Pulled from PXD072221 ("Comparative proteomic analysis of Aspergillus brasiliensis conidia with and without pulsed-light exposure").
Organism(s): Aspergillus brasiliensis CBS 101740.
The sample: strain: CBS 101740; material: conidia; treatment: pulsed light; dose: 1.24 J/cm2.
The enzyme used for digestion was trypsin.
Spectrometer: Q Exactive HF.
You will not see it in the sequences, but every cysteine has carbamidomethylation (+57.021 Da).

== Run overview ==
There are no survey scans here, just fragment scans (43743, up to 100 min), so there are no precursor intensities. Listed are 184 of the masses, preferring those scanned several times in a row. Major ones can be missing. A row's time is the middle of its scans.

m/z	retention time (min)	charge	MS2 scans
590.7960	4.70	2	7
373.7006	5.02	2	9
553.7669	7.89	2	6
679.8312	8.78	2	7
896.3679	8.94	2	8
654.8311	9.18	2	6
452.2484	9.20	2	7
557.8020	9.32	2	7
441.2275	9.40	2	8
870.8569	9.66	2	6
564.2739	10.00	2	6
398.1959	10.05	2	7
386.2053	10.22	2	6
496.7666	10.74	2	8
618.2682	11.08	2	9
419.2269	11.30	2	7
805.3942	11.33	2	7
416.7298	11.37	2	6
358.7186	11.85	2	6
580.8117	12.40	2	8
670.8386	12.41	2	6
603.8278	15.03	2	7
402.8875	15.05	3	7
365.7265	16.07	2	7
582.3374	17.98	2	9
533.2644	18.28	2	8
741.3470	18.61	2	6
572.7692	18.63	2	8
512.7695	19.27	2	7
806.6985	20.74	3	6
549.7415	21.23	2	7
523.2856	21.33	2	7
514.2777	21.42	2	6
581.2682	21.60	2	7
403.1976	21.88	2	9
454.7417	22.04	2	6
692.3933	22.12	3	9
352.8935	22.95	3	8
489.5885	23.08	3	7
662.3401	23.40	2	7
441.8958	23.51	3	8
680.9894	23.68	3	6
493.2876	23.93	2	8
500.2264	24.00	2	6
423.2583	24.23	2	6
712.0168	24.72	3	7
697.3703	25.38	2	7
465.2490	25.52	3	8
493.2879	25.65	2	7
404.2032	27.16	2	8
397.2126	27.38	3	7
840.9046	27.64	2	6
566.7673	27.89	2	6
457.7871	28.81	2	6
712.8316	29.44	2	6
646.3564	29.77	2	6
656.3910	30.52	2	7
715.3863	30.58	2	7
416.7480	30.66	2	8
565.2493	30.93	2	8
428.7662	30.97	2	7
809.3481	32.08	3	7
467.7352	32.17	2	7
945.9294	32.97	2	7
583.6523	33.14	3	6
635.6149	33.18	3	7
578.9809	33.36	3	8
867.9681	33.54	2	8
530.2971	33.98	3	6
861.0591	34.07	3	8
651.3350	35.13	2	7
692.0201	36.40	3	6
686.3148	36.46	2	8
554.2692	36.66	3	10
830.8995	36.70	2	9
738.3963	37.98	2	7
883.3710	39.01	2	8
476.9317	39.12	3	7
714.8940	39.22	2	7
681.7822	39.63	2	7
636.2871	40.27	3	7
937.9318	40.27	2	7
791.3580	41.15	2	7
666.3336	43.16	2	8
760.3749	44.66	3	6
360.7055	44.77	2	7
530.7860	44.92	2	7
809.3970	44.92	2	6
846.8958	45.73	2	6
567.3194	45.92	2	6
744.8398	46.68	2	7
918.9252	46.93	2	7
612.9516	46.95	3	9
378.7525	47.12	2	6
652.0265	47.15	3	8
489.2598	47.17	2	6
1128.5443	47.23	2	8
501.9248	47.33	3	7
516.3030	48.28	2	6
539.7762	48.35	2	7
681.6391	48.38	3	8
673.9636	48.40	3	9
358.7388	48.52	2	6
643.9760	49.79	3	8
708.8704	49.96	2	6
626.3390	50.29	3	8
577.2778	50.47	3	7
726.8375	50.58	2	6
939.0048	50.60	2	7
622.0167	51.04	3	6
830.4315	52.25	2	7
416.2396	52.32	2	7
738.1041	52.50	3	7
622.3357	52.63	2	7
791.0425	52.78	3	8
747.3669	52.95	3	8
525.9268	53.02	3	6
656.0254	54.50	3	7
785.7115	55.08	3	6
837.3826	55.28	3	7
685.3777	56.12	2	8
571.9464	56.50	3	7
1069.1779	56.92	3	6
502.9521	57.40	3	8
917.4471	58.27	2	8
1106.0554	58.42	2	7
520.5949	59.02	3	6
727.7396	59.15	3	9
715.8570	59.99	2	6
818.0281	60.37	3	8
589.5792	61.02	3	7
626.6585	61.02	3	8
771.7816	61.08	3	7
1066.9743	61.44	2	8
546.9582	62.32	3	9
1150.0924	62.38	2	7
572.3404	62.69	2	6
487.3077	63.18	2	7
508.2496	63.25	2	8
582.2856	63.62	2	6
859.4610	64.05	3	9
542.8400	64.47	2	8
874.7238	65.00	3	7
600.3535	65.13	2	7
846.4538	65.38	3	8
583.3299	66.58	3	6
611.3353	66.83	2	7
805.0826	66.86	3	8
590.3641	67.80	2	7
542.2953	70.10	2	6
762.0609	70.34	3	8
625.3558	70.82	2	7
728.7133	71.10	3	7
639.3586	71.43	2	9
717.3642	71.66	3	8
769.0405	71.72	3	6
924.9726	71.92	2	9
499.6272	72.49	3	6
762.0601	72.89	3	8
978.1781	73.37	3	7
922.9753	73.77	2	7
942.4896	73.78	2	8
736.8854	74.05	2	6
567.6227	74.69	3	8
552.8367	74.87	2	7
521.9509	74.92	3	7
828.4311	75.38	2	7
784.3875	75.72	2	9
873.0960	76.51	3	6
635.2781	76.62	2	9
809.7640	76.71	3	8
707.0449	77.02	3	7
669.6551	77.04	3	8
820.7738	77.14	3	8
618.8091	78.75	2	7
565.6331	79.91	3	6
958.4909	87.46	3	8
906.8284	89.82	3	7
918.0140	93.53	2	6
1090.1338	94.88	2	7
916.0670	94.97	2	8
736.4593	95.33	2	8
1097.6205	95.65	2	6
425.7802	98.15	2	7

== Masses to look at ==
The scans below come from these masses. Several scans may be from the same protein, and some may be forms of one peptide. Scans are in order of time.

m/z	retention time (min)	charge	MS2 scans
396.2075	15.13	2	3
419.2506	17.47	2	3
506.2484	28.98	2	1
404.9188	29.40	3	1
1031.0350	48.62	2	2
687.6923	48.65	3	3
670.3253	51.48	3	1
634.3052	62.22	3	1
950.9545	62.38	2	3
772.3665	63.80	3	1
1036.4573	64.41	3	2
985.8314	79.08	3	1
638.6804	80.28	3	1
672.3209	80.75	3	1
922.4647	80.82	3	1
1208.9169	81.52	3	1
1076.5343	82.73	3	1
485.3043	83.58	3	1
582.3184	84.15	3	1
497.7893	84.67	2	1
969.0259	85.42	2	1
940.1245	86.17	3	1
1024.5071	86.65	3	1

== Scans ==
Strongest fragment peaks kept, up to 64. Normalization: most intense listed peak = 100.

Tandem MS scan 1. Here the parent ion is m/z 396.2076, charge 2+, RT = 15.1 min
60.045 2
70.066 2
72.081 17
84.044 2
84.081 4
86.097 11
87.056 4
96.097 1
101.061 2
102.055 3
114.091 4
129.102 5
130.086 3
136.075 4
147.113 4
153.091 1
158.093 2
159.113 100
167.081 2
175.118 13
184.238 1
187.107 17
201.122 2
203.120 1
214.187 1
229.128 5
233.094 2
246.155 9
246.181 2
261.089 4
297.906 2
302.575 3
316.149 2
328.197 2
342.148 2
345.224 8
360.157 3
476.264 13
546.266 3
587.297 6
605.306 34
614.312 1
Likeliest peptide: SVEMVAR
Estimated probability: 99%
Fragment assignments: a1 at 60.045 | imm V at 72.081 | imm E-H2O at 84.044 | imm E at 102.055 | y1-NH3 at 158.093 | a2 at 159.113 | y1 at 175.118 | b2 at 187.107 | y2-NH3 at 229.128 | internal EM-CO at 233.094 | y2 at 246.155 | internal EM at 261.089 | b3 at 316.149 | y3-NH3 at 328.197 | internal VEM-H2O at 342.148 | y3 at 345.224 | internal VEM at 360.157 | y4 at 476.264 | y5-H2O at 587.297 | y5 at 605.306

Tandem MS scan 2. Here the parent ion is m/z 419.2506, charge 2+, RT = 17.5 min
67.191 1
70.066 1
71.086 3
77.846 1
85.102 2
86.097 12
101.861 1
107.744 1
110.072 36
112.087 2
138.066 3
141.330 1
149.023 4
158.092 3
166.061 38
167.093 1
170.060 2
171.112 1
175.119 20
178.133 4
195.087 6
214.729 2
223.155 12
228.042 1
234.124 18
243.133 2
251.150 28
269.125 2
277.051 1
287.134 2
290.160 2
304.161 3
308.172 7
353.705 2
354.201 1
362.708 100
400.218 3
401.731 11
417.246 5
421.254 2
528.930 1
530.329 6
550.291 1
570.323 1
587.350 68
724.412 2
Likeliest peptide: IHGILER
Estimated probability: 99%
Fragment assignments: imm L/I at 86.097 | imm H at 110.072 | imm R-NH3 at 112.087 | y1-NH3 at 158.092 | internal HG-CO at 167.093 | internal GI at 171.112 | y1 at 175.119 | internal HG at 195.087 | a2 at 223.155 | internal LE at 243.133 | b2 at 251.150 | y2-NH3 at 287.134 | b3-H2O at 290.160 | y2 at 304.161 | b3 at 308.172 | y6-H2O++ at 353.705 | y6++ at 362.708 | y3-NH3 at 400.218 | y3 at 417.246 | b4 at 421.254 | y4 at 530.329 | y5-NH3 at 570.323 | y5 at 587.350 | y6 at 724.412

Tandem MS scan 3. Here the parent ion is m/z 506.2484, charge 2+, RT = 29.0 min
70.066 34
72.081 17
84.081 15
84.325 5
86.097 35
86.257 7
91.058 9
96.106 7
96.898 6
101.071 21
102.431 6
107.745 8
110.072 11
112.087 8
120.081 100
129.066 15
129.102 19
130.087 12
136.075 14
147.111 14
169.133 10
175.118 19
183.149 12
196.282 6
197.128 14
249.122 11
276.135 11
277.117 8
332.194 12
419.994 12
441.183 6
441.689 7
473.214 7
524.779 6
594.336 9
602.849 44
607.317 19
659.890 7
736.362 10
Likeliest peptide: GAFEFQGQK
Estimated probability: 99%
Fragment assignments: imm K-NH3 at 84.081 | a2 at 101.071 | imm F at 120.081 | b2 at 129.066 | y1-H2O at 129.102 | y1-NH3 at 130.087 | y1 at 147.111 | b3 at 276.135 | y3 at 332.194 | y5 at 607.317 | y6 at 736.362

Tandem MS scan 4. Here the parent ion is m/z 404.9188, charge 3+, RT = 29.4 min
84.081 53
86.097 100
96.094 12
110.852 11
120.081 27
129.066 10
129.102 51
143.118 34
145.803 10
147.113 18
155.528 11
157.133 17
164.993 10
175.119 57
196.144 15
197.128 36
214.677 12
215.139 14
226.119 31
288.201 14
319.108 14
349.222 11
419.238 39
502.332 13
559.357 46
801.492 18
Likeliest peptide: QLGINKGTLIR
Estimated probability: 99%
Fragment assignments: imm K-NH3 at 84.081 | imm L/I at 86.097 | y1 at 175.119 | y2 at 288.201 | y4 at 502.332 | y5 at 559.357 | y7 at 801.492

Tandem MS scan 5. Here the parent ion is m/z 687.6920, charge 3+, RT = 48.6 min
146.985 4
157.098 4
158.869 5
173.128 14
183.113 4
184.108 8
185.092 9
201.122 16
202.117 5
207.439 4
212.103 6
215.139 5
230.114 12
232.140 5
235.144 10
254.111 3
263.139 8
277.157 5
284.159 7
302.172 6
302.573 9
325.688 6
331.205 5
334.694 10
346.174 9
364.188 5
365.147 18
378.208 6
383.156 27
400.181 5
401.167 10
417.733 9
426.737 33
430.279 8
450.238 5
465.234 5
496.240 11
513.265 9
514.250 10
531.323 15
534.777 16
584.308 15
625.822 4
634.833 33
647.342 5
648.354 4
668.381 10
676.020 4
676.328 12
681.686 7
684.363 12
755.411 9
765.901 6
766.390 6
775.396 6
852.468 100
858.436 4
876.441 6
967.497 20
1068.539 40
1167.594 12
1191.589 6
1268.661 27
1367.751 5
Likeliest peptide: QTSTLYVTVTDPSHTVVGR
Estimated probability: 99%
Fragment assignments: internal VG at 157.098 | internal VT-CO at 173.128 | internal VT-H2O at 183.113 | internal PS at 185.092 | internal VT at 201.122 | a2 at 202.117 | b2-H2O at 212.103 | internal TL at 215.139 | b2 at 230.114 | y2 at 232.140 | internal YV-CO at 235.144 | internal YV at 263.139 | internal STL-H2O at 284.159 | internal STL at 302.172 | y6-H2O++ at 325.688 | y3 at 331.205 | y6++ at 334.694 | internal YVT-H2O at 346.174 | internal YVT at 364.188 | y7++ at 378.208 | b4-H2O at 400.181 | b4-NH3 at 401.167 | y8-H2O++ at 417.733 | y8++ at 426.737 | y4 at 430.279 | internal STLY at 465.234 | b5-H2O at 513.265 | b5-NH3 at 514.250 | y5 at 531.323 | y10++ at 534.777 | y11++ at 584.308 | y12-H2O++ at 625.822 | y12++ at 634.833 | y6 at 668.381 | b6-H2O at 676.328 | prec-H2O+++ at 681.686 | y13++ at 684.363 | y7 at 755.411 | y14++ at 765.901 | b7-H2O at 775.396 | y8 at 852.468 | b8-H2O at 876.441 | y9 at 967.497 | y10 at 1068.539 | y11 at 1167.594 | b11-H2O at 1191.589 | y12 at 1268.661 | y13 at 1367.751

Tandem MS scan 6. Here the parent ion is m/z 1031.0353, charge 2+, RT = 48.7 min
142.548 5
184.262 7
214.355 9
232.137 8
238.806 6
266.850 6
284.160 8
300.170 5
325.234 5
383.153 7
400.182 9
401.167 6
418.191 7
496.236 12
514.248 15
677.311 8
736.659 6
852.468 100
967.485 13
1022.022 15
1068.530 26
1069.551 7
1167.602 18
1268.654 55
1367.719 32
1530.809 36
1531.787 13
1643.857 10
The same neutral mass as scan 5, in a different charge state and at about the same time. Recurring here: that scan's y2, y8, y9, y10, y11 and y12.
Likeliest peptide: QTSTLYVTVTDPSHTVVGR
Estimated probability: 99%
Fragment assignments: y2 at 232.137 | b4-H2O at 400.182 | b4-NH3 at 401.167 | b4 at 418.191 | b5-NH3 at 514.248 | b6-NH3 at 677.311 | y8 at 852.468 | y9 at 967.485 | prec-H2O++ at 1022.022 | y10 at 1068.530 | y11 at 1167.602 | y12 at 1268.654 | y13 at 1367.719 | y14 at 1530.809 | y15 at 1643.857

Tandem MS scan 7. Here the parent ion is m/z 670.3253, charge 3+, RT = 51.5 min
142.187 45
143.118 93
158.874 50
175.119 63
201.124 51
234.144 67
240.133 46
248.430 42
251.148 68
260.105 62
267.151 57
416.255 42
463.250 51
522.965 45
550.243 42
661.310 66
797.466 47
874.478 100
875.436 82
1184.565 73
Likeliest peptide: VCSIDLHGDTTFSLTQSK
Estimated probability: 90%
Fragment assignments: y2 at 234.144 | b2 at 260.105 | y4 at 463.250 | y12++ at 661.310 | y16++ at 875.436 | y11 at 1184.565

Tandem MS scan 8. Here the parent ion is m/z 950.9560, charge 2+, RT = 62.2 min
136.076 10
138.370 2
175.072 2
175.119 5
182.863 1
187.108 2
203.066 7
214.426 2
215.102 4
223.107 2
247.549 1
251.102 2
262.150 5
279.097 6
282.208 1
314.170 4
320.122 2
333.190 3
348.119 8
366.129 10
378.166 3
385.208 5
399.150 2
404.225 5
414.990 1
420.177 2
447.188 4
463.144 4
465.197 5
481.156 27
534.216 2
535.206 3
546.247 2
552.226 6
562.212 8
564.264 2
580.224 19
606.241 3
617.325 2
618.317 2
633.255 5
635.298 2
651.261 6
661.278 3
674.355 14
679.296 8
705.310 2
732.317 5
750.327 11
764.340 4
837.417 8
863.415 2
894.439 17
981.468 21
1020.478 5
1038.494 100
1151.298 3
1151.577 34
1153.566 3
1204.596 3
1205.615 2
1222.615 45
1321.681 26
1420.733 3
Likeliest peptide: DSYDVVAIGSGYGGGVAASR
Estimated probability: 99%
Fragment assignments: imm Y at 136.076 | a2 at 175.072 | y1 at 175.119 | internal DV-CO at 187.108 | b2 at 203.066 | internal DV at 215.102 | internal SY-CO at 223.107 | internal SY at 251.102 | y2 at 262.150 | internal YD at 279.097 | internal DVV at 314.170 | y3 at 333.190 | b3-H2O at 348.119 | b3 at 366.129 | internal YDV at 378.166 | internal DVVA at 385.208 | y4 at 404.225 | b4-H2O at 463.144 | internal SYDV at 465.197 | b4 at 481.156 | a5 at 552.226 | b5-H2O at 562.212 | b5 at 580.224 | b6-H2O at 661.278 | y8 at 674.355 | b6 at 679.296 | b7-H2O at 732.317 | b7 at 750.327 | y9 at 837.417 | b8 at 863.415 | y10 at 894.439 | y11 at 981.468 | y12-H2O at 1020.478 | y12 at 1038.494 | y13 at 1151.577 | y14-H2O at 1204.596 | y14 at 1222.615 | y15 at 1321.681

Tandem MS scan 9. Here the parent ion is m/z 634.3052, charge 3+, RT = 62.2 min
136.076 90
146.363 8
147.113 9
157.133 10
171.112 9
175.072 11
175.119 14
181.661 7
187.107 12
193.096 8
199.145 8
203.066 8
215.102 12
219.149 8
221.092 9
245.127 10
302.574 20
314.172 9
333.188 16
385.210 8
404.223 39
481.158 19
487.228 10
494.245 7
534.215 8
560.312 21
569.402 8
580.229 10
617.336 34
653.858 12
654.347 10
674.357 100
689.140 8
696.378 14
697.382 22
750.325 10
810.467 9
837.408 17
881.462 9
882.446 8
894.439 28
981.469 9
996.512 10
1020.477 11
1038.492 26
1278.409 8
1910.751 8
Same neutral mass as scan 8, at another charge and at about the same time. The peaks in common include that scan's y1, y3, y4, y8, y9, y10, y11 and y12.
Likeliest peptide: DSYDVVAIGSGYGGGVAASR
Estimated probability: 99%
Fragment assignments: imm Y at 136.076 | internal VA at 171.112 | a2 at 175.072 | y1 at 175.119 | internal DV-CO at 187.107 | internal GY-CO at 193.096 | internal VV at 199.145 | b2 at 203.066 | internal DV at 215.102 | internal GY at 221.092 | y2-NH3 at 245.127 | internal DVV at 314.172 | y3 at 333.188 | internal DVVA at 385.210 | y4 at 404.223 | b4 at 481.158 | y6 at 560.312 | b5 at 580.229 | y7 at 617.336 | y8 at 674.357 | b7 at 750.325 | y9 at 837.408 | y10 at 894.439 | y11 at 981.469 | y12-H2O at 1020.477 | y12 at 1038.492

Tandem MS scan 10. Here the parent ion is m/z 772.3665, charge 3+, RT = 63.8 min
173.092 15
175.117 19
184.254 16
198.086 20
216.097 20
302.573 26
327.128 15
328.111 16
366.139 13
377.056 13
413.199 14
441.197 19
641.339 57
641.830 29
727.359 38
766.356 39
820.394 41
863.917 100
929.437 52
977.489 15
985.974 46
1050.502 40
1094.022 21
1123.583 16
Likeliest peptide: QSELMSWGDNFYRVPQTTR
Estimated probability: 99%
Fragment assignments: y1 at 175.117 | b2-H2O at 198.086 | b2 at 216.097 | b3-H2O at 327.128 | b3-NH3 at 328.111 | b4-NH3 at 441.197 | y10++ at 641.339 | y12++ at 727.359 | prec-H2O+++ at 766.356 | y13++ at 820.394 | y14++ at 863.917 | y15++ at 929.437 | y16++ at 985.974 | y17++ at 1050.502 | y18++ at 1094.022

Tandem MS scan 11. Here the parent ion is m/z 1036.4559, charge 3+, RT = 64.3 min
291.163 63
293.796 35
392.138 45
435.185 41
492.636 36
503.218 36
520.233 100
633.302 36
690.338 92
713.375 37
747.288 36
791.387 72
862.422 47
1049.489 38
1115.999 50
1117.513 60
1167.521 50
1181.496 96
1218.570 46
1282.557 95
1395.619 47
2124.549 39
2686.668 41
Likeliest peptide: FEDGPNSTGVYMQASQLTGM[Oxidation]DATGINDGSK
Estimated probability: 90%
Fragment assignments: y3 at 291.163 | b3 at 392.138 | y5-NH3 at 503.218 | y5 at 520.233 | y7 at 690.338 | b7 at 747.288 | y8 at 791.387 | y9 at 862.422 | y12 at 1181.496 | y13 at 1282.557 | y14 at 1395.619

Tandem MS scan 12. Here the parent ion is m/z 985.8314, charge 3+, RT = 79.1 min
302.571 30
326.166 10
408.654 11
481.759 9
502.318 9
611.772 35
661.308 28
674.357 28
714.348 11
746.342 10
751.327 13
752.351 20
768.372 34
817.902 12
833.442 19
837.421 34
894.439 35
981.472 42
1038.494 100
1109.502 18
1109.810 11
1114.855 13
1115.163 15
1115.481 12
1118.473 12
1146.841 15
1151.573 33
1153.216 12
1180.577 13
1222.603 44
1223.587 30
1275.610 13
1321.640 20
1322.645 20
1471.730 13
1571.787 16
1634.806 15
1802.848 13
Compared with scan 8, the neutral mass is about 1054.57 Da heavier. The peaks in common include that scan's y8, y9, y10, y11, y12, y13 and y14. Shifted by that mass: scan 8's b5 to 1634.806 (b14 here).
Likeliest peptide: ISLPVELM[Oxidation]RDSYDVVAIGSGYGGGVAASR
Estimated probability: 90%
Fragment assignments: y8 at 674.357 | b13++ at 768.372 | b14++ at 817.902 | y9 at 837.421 | y10 at 894.439 | y11 at 981.472 | y12 at 1038.494 | y13 at 1151.573 | y14 at 1222.603 | y24++ at 1223.587 | y26++ at 1321.640 | b13-CH4SO at 1471.730 | b14 at 1634.806

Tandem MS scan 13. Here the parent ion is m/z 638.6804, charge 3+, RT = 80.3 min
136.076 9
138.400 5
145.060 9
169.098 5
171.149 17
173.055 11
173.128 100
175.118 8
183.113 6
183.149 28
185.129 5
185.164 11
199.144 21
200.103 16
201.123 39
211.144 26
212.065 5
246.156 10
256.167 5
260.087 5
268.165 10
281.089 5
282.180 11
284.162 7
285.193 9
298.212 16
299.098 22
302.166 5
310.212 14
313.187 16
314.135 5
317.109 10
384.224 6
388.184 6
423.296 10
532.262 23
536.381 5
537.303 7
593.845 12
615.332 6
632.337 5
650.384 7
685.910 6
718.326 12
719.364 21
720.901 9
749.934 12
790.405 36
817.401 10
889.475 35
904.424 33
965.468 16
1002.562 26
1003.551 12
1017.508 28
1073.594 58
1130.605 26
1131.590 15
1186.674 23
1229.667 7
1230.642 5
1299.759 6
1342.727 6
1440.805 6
Likeliest peptide: DGSGVGAALIALVASKEEAR
Estimated probability: 99%
Fragment assignments: a2 at 145.060 | b2 at 173.055 | y1 at 175.118 | internal GAA at 200.103 | y2 at 246.156 | internal AAL at 256.167 | b3 at 260.087 | internal ALI at 298.212 | b4-H2O at 299.098 | internal GAAL at 313.187 | b4 at 317.109 | y10++ at 537.303 | y11++ at 593.845 | y5 at 632.337 | y12++ at 650.384 | y13++ at 685.910 | y6 at 719.364 | y15++ at 749.934 | y7 at 790.405 | y8 at 889.475 | y9 at 1002.562 | y10 at 1073.594 | y11 at 1186.674 | y12 at 1299.759
Likely interfering peptide: TVTVAPLVLLSVADHYGR (3+), giving b2 at 201.123 | y4 at 532.262 | y6 at 718.326 | y8 at 904.424 | y9 at 1017.508 | y11 at 1229.667

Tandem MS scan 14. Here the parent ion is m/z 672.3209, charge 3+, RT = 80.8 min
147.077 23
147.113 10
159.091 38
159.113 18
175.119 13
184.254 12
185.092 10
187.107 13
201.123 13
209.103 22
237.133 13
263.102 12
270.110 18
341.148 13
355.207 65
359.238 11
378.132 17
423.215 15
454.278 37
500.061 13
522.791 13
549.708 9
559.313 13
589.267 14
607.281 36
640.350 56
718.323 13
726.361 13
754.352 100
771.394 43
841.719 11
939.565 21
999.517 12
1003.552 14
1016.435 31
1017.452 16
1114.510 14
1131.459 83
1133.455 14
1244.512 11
Likeliest peptide: DRFSTFFDDLMWVHAK
Estimated probability: 99%
Fragment assignments: y1 at 147.113 | imm W at 159.091 | y2-NH3 at 201.123 | internal HA at 209.103 | internal VH at 237.133 | internal FD at 263.102 | y3 at 355.207 | internal WVH at 423.215 | y4 at 454.278 | b5-H2O at 589.267 | b5 at 607.281 | y5 at 640.350 | b6 at 754.352 | y6 at 771.394 | y8 at 999.517 | b8 at 1016.435 | b9 at 1131.459

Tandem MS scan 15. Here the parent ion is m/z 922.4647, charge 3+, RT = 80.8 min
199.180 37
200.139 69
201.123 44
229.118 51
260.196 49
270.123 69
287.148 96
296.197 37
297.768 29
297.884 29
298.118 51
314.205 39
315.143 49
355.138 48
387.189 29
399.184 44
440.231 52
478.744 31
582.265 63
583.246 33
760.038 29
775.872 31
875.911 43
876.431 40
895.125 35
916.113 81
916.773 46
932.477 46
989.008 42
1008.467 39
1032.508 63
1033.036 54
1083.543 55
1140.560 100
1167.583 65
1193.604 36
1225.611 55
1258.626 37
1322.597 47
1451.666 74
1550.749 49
Likeliest peptide: QWGIDTSLLSLVEADKTENM[Oxidation]EQIK isolated at M+1
Estimated probability: 90%
Fragment assignments: internal SL at 201.123 | internal ID at 229.118 | y2 at 260.196 | a2 at 287.148 | internal SLL-H2O at 296.197 | b2-NH3 at 298.118 | internal SLL at 314.205 | b2 at 315.143 | b3-NH3 at 355.138 | internal GIDT at 387.189 | b5-H2O at 582.265 | b5-NH3 at 583.246 | y13++ at 775.872 | prec-H2O+++ at 916.113 | y16++ at 932.477 | y17++ at 989.008 | y8 at 1008.467 | b10-H2O at 1083.543 | y20++ at 1140.560 | y22++ at 1225.611 | y11-CH4SO at 1258.626 | y12 at 1451.666 | y13 at 1550.749

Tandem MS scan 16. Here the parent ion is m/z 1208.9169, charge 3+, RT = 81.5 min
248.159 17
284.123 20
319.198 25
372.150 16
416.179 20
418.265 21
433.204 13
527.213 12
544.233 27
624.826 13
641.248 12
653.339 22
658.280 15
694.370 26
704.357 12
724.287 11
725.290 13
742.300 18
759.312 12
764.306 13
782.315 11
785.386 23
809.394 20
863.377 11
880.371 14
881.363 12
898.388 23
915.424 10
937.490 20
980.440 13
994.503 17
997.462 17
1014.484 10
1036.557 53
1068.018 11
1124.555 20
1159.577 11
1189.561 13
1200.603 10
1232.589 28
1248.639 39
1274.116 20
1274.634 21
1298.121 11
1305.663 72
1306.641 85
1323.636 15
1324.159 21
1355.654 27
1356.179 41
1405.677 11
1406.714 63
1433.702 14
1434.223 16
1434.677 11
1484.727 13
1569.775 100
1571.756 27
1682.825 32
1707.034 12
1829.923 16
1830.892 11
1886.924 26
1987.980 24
Likeliest peptide: ATENQNTGVVFSEIM[Oxidation]TGFIYTGPDVKDFEVATK
Estimated probability: 99%
Fragment assignments: y2 at 248.159 | b3-H2O at 284.123 | y3 at 319.198 | internal ENQ at 372.150 | b4 at 416.179 | y4 at 418.265 | b5-NH3 at 527.213 | b5 at 544.233 | y11++ at 624.826 | b6-NH3 at 641.248 | y12++ at 653.339 | b6 at 658.280 | y6 at 694.370 | b7-NH3 at 742.300 | b7 at 759.312 | y14++ at 785.386 | y7 at 809.394 | b9-NH3 at 898.388 | b9 at 915.424 | y8 at 937.490 | y18++ at 994.503 | b10-NH3 at 997.462 | b10 at 1014.484 | y9 at 1036.557 | y19++ at 1068.018 | y20++ at 1124.555 | y22-CH4SO++ at 1200.603 | y22++ at 1232.589 | y11 at 1248.639 | y12 at 1305.663 | y24++ at 1355.654 | y13 at 1406.714 | y26++ at 1433.702 | y14 at 1569.775 | y16 at 1829.923 | y17 at 1886.924 | y18 at 1987.980

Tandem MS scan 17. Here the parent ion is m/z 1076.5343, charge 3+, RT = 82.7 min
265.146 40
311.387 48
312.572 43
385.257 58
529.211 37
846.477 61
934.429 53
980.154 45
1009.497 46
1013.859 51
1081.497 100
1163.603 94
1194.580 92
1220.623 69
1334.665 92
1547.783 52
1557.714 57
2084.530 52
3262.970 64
Likeliest peptide: RGTEDLDFFIGDEALAAANGPGYAINYPIR isolated at M+1
Estimated probability: 90%
Fragment assignments: y3 at 385.257 | y7 at 846.477 | b8 at 934.429 | b9 at 1081.497 | y10 at 1163.603 | b10 at 1194.580 | y11 at 1220.623 | y12 at 1334.665 | y15 at 1547.783

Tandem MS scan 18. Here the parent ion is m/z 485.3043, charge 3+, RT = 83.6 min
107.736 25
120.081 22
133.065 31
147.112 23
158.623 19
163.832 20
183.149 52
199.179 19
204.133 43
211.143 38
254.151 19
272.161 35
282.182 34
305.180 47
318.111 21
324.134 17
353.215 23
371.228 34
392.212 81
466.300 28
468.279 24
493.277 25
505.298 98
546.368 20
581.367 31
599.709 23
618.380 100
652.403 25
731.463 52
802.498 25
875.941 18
Likeliest peptide: LSAVPLAAILLSTGK
Estimated probability: 99%
Fragment assignments: y1 at 147.112 | internal PL-CO at 183.149 | y2 at 204.133 | internal PL at 211.143 | b3-H2O at 254.151 | b3 at 272.161 | internal PLA at 282.182 | y3 at 305.180 | b4-H2O at 353.215 | b4 at 371.228 | y4 at 392.212 | internal PLAAI at 466.300 | b5 at 468.279 | y5 at 505.298 | b6 at 581.367 | y6 at 618.380 | b7 at 652.403 | y7 at 731.463 | y8 at 802.498

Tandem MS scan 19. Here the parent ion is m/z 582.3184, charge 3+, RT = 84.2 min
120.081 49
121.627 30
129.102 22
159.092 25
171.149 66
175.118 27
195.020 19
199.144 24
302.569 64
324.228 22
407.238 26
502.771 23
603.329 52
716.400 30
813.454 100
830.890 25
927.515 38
Likeliest peptide: VVNSASFLNPLELWR
Estimated probability: 90%
Fragment assignments: imm F at 120.081 | imm W at 159.092 | a2 at 171.149 | y1 at 175.118 | b2 at 199.144 | y6++ at 407.238 | y4 at 603.329 | y5 at 716.400 | y6 at 813.454 | y7 at 927.515

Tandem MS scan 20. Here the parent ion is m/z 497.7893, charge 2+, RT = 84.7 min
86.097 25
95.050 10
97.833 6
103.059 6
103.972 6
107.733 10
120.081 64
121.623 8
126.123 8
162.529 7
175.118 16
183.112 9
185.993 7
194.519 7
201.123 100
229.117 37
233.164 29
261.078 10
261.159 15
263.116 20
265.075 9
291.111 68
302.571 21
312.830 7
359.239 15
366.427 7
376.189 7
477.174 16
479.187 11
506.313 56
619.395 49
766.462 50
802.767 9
Likeliest peptide: DLFLFLAR
Estimated probability: 99%
Fragment assignments: imm L/I at 86.097 | imm F at 120.081 | y1 at 175.118 | a2 at 201.123 | b2 at 229.117 | internal LF-CO at 233.164 | internal LF at 261.159 | y3 at 359.239 | b3 at 376.189 | y4 at 506.313 | y5 at 619.395 | y6 at 766.462

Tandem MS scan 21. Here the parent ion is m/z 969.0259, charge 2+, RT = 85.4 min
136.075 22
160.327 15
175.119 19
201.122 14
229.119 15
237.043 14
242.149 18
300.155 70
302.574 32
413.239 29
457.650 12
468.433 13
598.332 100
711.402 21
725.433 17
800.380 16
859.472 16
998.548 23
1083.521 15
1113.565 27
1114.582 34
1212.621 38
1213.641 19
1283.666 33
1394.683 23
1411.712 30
Likeliest peptide: IDALLQAVDTWIPTPQR
Estimated probability: 99%
Fragment assignments: y1 at 175.119 | a2 at 201.122 | b2 at 229.119 | internal LQ at 242.149 | b3 at 300.155 | b4 at 413.239 | y5 at 598.332 | y6 at 711.402 | b7 at 725.433 | y8 at 998.548 | y9 at 1113.565 | y10 at 1212.621 | y11 at 1283.666 | y12-NH3 at 1394.683 | y12 at 1411.712

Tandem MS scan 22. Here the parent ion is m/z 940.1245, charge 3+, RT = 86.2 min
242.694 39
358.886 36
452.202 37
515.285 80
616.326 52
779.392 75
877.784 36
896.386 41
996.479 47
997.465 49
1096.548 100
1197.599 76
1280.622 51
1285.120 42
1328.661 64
Likeliest peptide: ATENQNTGVVFSEIMTGFIYTGPDVK
Estimated probability: 60%
Fragment assignments: y5 at 515.285 | y6 at 616.326 | y7 at 779.392 | b10-H2O at 996.479 | b10-NH3 at 997.465 | y10 at 1096.548 | y11 at 1197.599 | y12 at 1328.661

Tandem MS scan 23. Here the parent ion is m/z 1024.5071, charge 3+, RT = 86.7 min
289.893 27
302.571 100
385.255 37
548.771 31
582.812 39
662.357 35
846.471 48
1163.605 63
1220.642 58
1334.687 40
Likeliest peptide: GTEDLDFFIGDEALAAANGPGYAINYPIR isolated at M+1
Estimated probability: 60%
Fragment assignments: y3 at 385.255 | y5 at 662.357 | y7 at 846.471 | y10 at 1163.605 | y11 at 1220.642 | y12 at 1334.687

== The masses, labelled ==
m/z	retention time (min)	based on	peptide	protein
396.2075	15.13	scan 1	SVEMVAR	Cholesterol oxidase (A0A1L9URA2)
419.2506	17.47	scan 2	IHGILER	Cholesterol oxidase (A0A1L9URA2)
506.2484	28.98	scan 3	GAFEFQGQK	Multifunctional fusion protein (A0A1L9V2C9)
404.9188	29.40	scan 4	QLGINKGTLIR	Phosphotransferase (A0A1L9UE40)
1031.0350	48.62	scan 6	QTSTLYVTVTDPSHTVVGR	Cholesterol oxidase (A0A1L9URA2)
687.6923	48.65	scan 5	QTSTLYVTVTDPSHTVVGR	Cholesterol oxidase (A0A1L9URA2)
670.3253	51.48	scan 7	VCSIDLHGDTTFSLTQSK	Phosphotransferase (A0A1L9UE40)
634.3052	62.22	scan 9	DSYDVVAIGSGYGGGVAASR	Cholesterol oxidase (A0A1L9URA2)
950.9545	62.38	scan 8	DSYDVVAIGSGYGGGVAASR	Cholesterol oxidase (A0A1L9URA2)
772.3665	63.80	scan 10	QSELMSWGDNFYRVPQTTR	Cholesterol oxidase (A0A1L9URA2)
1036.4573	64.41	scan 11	FEDGPNSTGVYMQASQLTGM[Oxidation]DATGINDGSK	Cholesterol oxidase (A0A1L9URA2)
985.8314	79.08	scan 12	ISLPVELM[Oxidation]RDSYDVVAIGSGYGGGVAASR	Cholesterol oxidase (A0A1L9URA2)
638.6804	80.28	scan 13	DGSGVGAALIALVASKEEAR	Phosphotransferase (A0A1L9UE40)
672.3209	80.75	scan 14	DRFSTFFDDLMWVHAK	Cholesterol oxidase (A0A1L9URA2)
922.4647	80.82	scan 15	QWGIDTSLLSLVEADKTENM[Oxidation]EQIK isolated at M+1	Phosphotransferase (A0A1L9UE40)
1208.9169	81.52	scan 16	ATENQNTGVVFSEIM[Oxidation]TGFIYTGPDVKDFEVATK	Cholesterol oxidase (A0A1L9URA2)
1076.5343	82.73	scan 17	RGTEDLDFFIGDEALAAANGPGYAINYPIR isolated at M+1	Actin (A0A1L9UFP9)
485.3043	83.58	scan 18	LSAVPLAAILLSTGK	Phosphotransferase (A0A1L9UE40)
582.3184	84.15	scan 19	VVNSASFLNPLELWR	Cholesterol oxidase (A0A1L9URA2)
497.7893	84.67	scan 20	DLFLFLAR	Phosphotransferase (A0A1L9UE40)
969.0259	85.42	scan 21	IDALLQAVDTWIPTPQR	Elongation factor Tu (A0A1L9UQ07)
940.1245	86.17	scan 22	ATENQNTGVVFSEIMTGFIYTGPDVK (uncertain)	Cholesterol oxidase (A0A1L9URA2), if the peptide is right
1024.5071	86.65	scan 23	GTEDLDFFIGDEALAAANGPGYAINYPIR isolated at M+1 (uncertain)	Actin (A0A1L9UFP9), if the peptide is right

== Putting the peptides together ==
- Scans 1, 2, 5, 6, 8, 9, 10, 11, 12, 14, 16 and 19: 10 peptides of Cholesterol oxidase (ASPBRDRAFT_204420, A0A1L9URA2). These scans cover residues 106-134, 277-325, 373-388, 570-576, 665-671, 712-744 and 833-866 of its 1305 residues. Scan 22 may belong here too.
- Scans 4, 7, 13, 15, 18 and 20: 6 peptides of Phosphotransferase (ASPBRDRAFT_129535, A0A1L9UE40). These scans cover residues 76-93, 108-115, 160-170, 350-373, 407-421 and 472-491 of its 495 residues.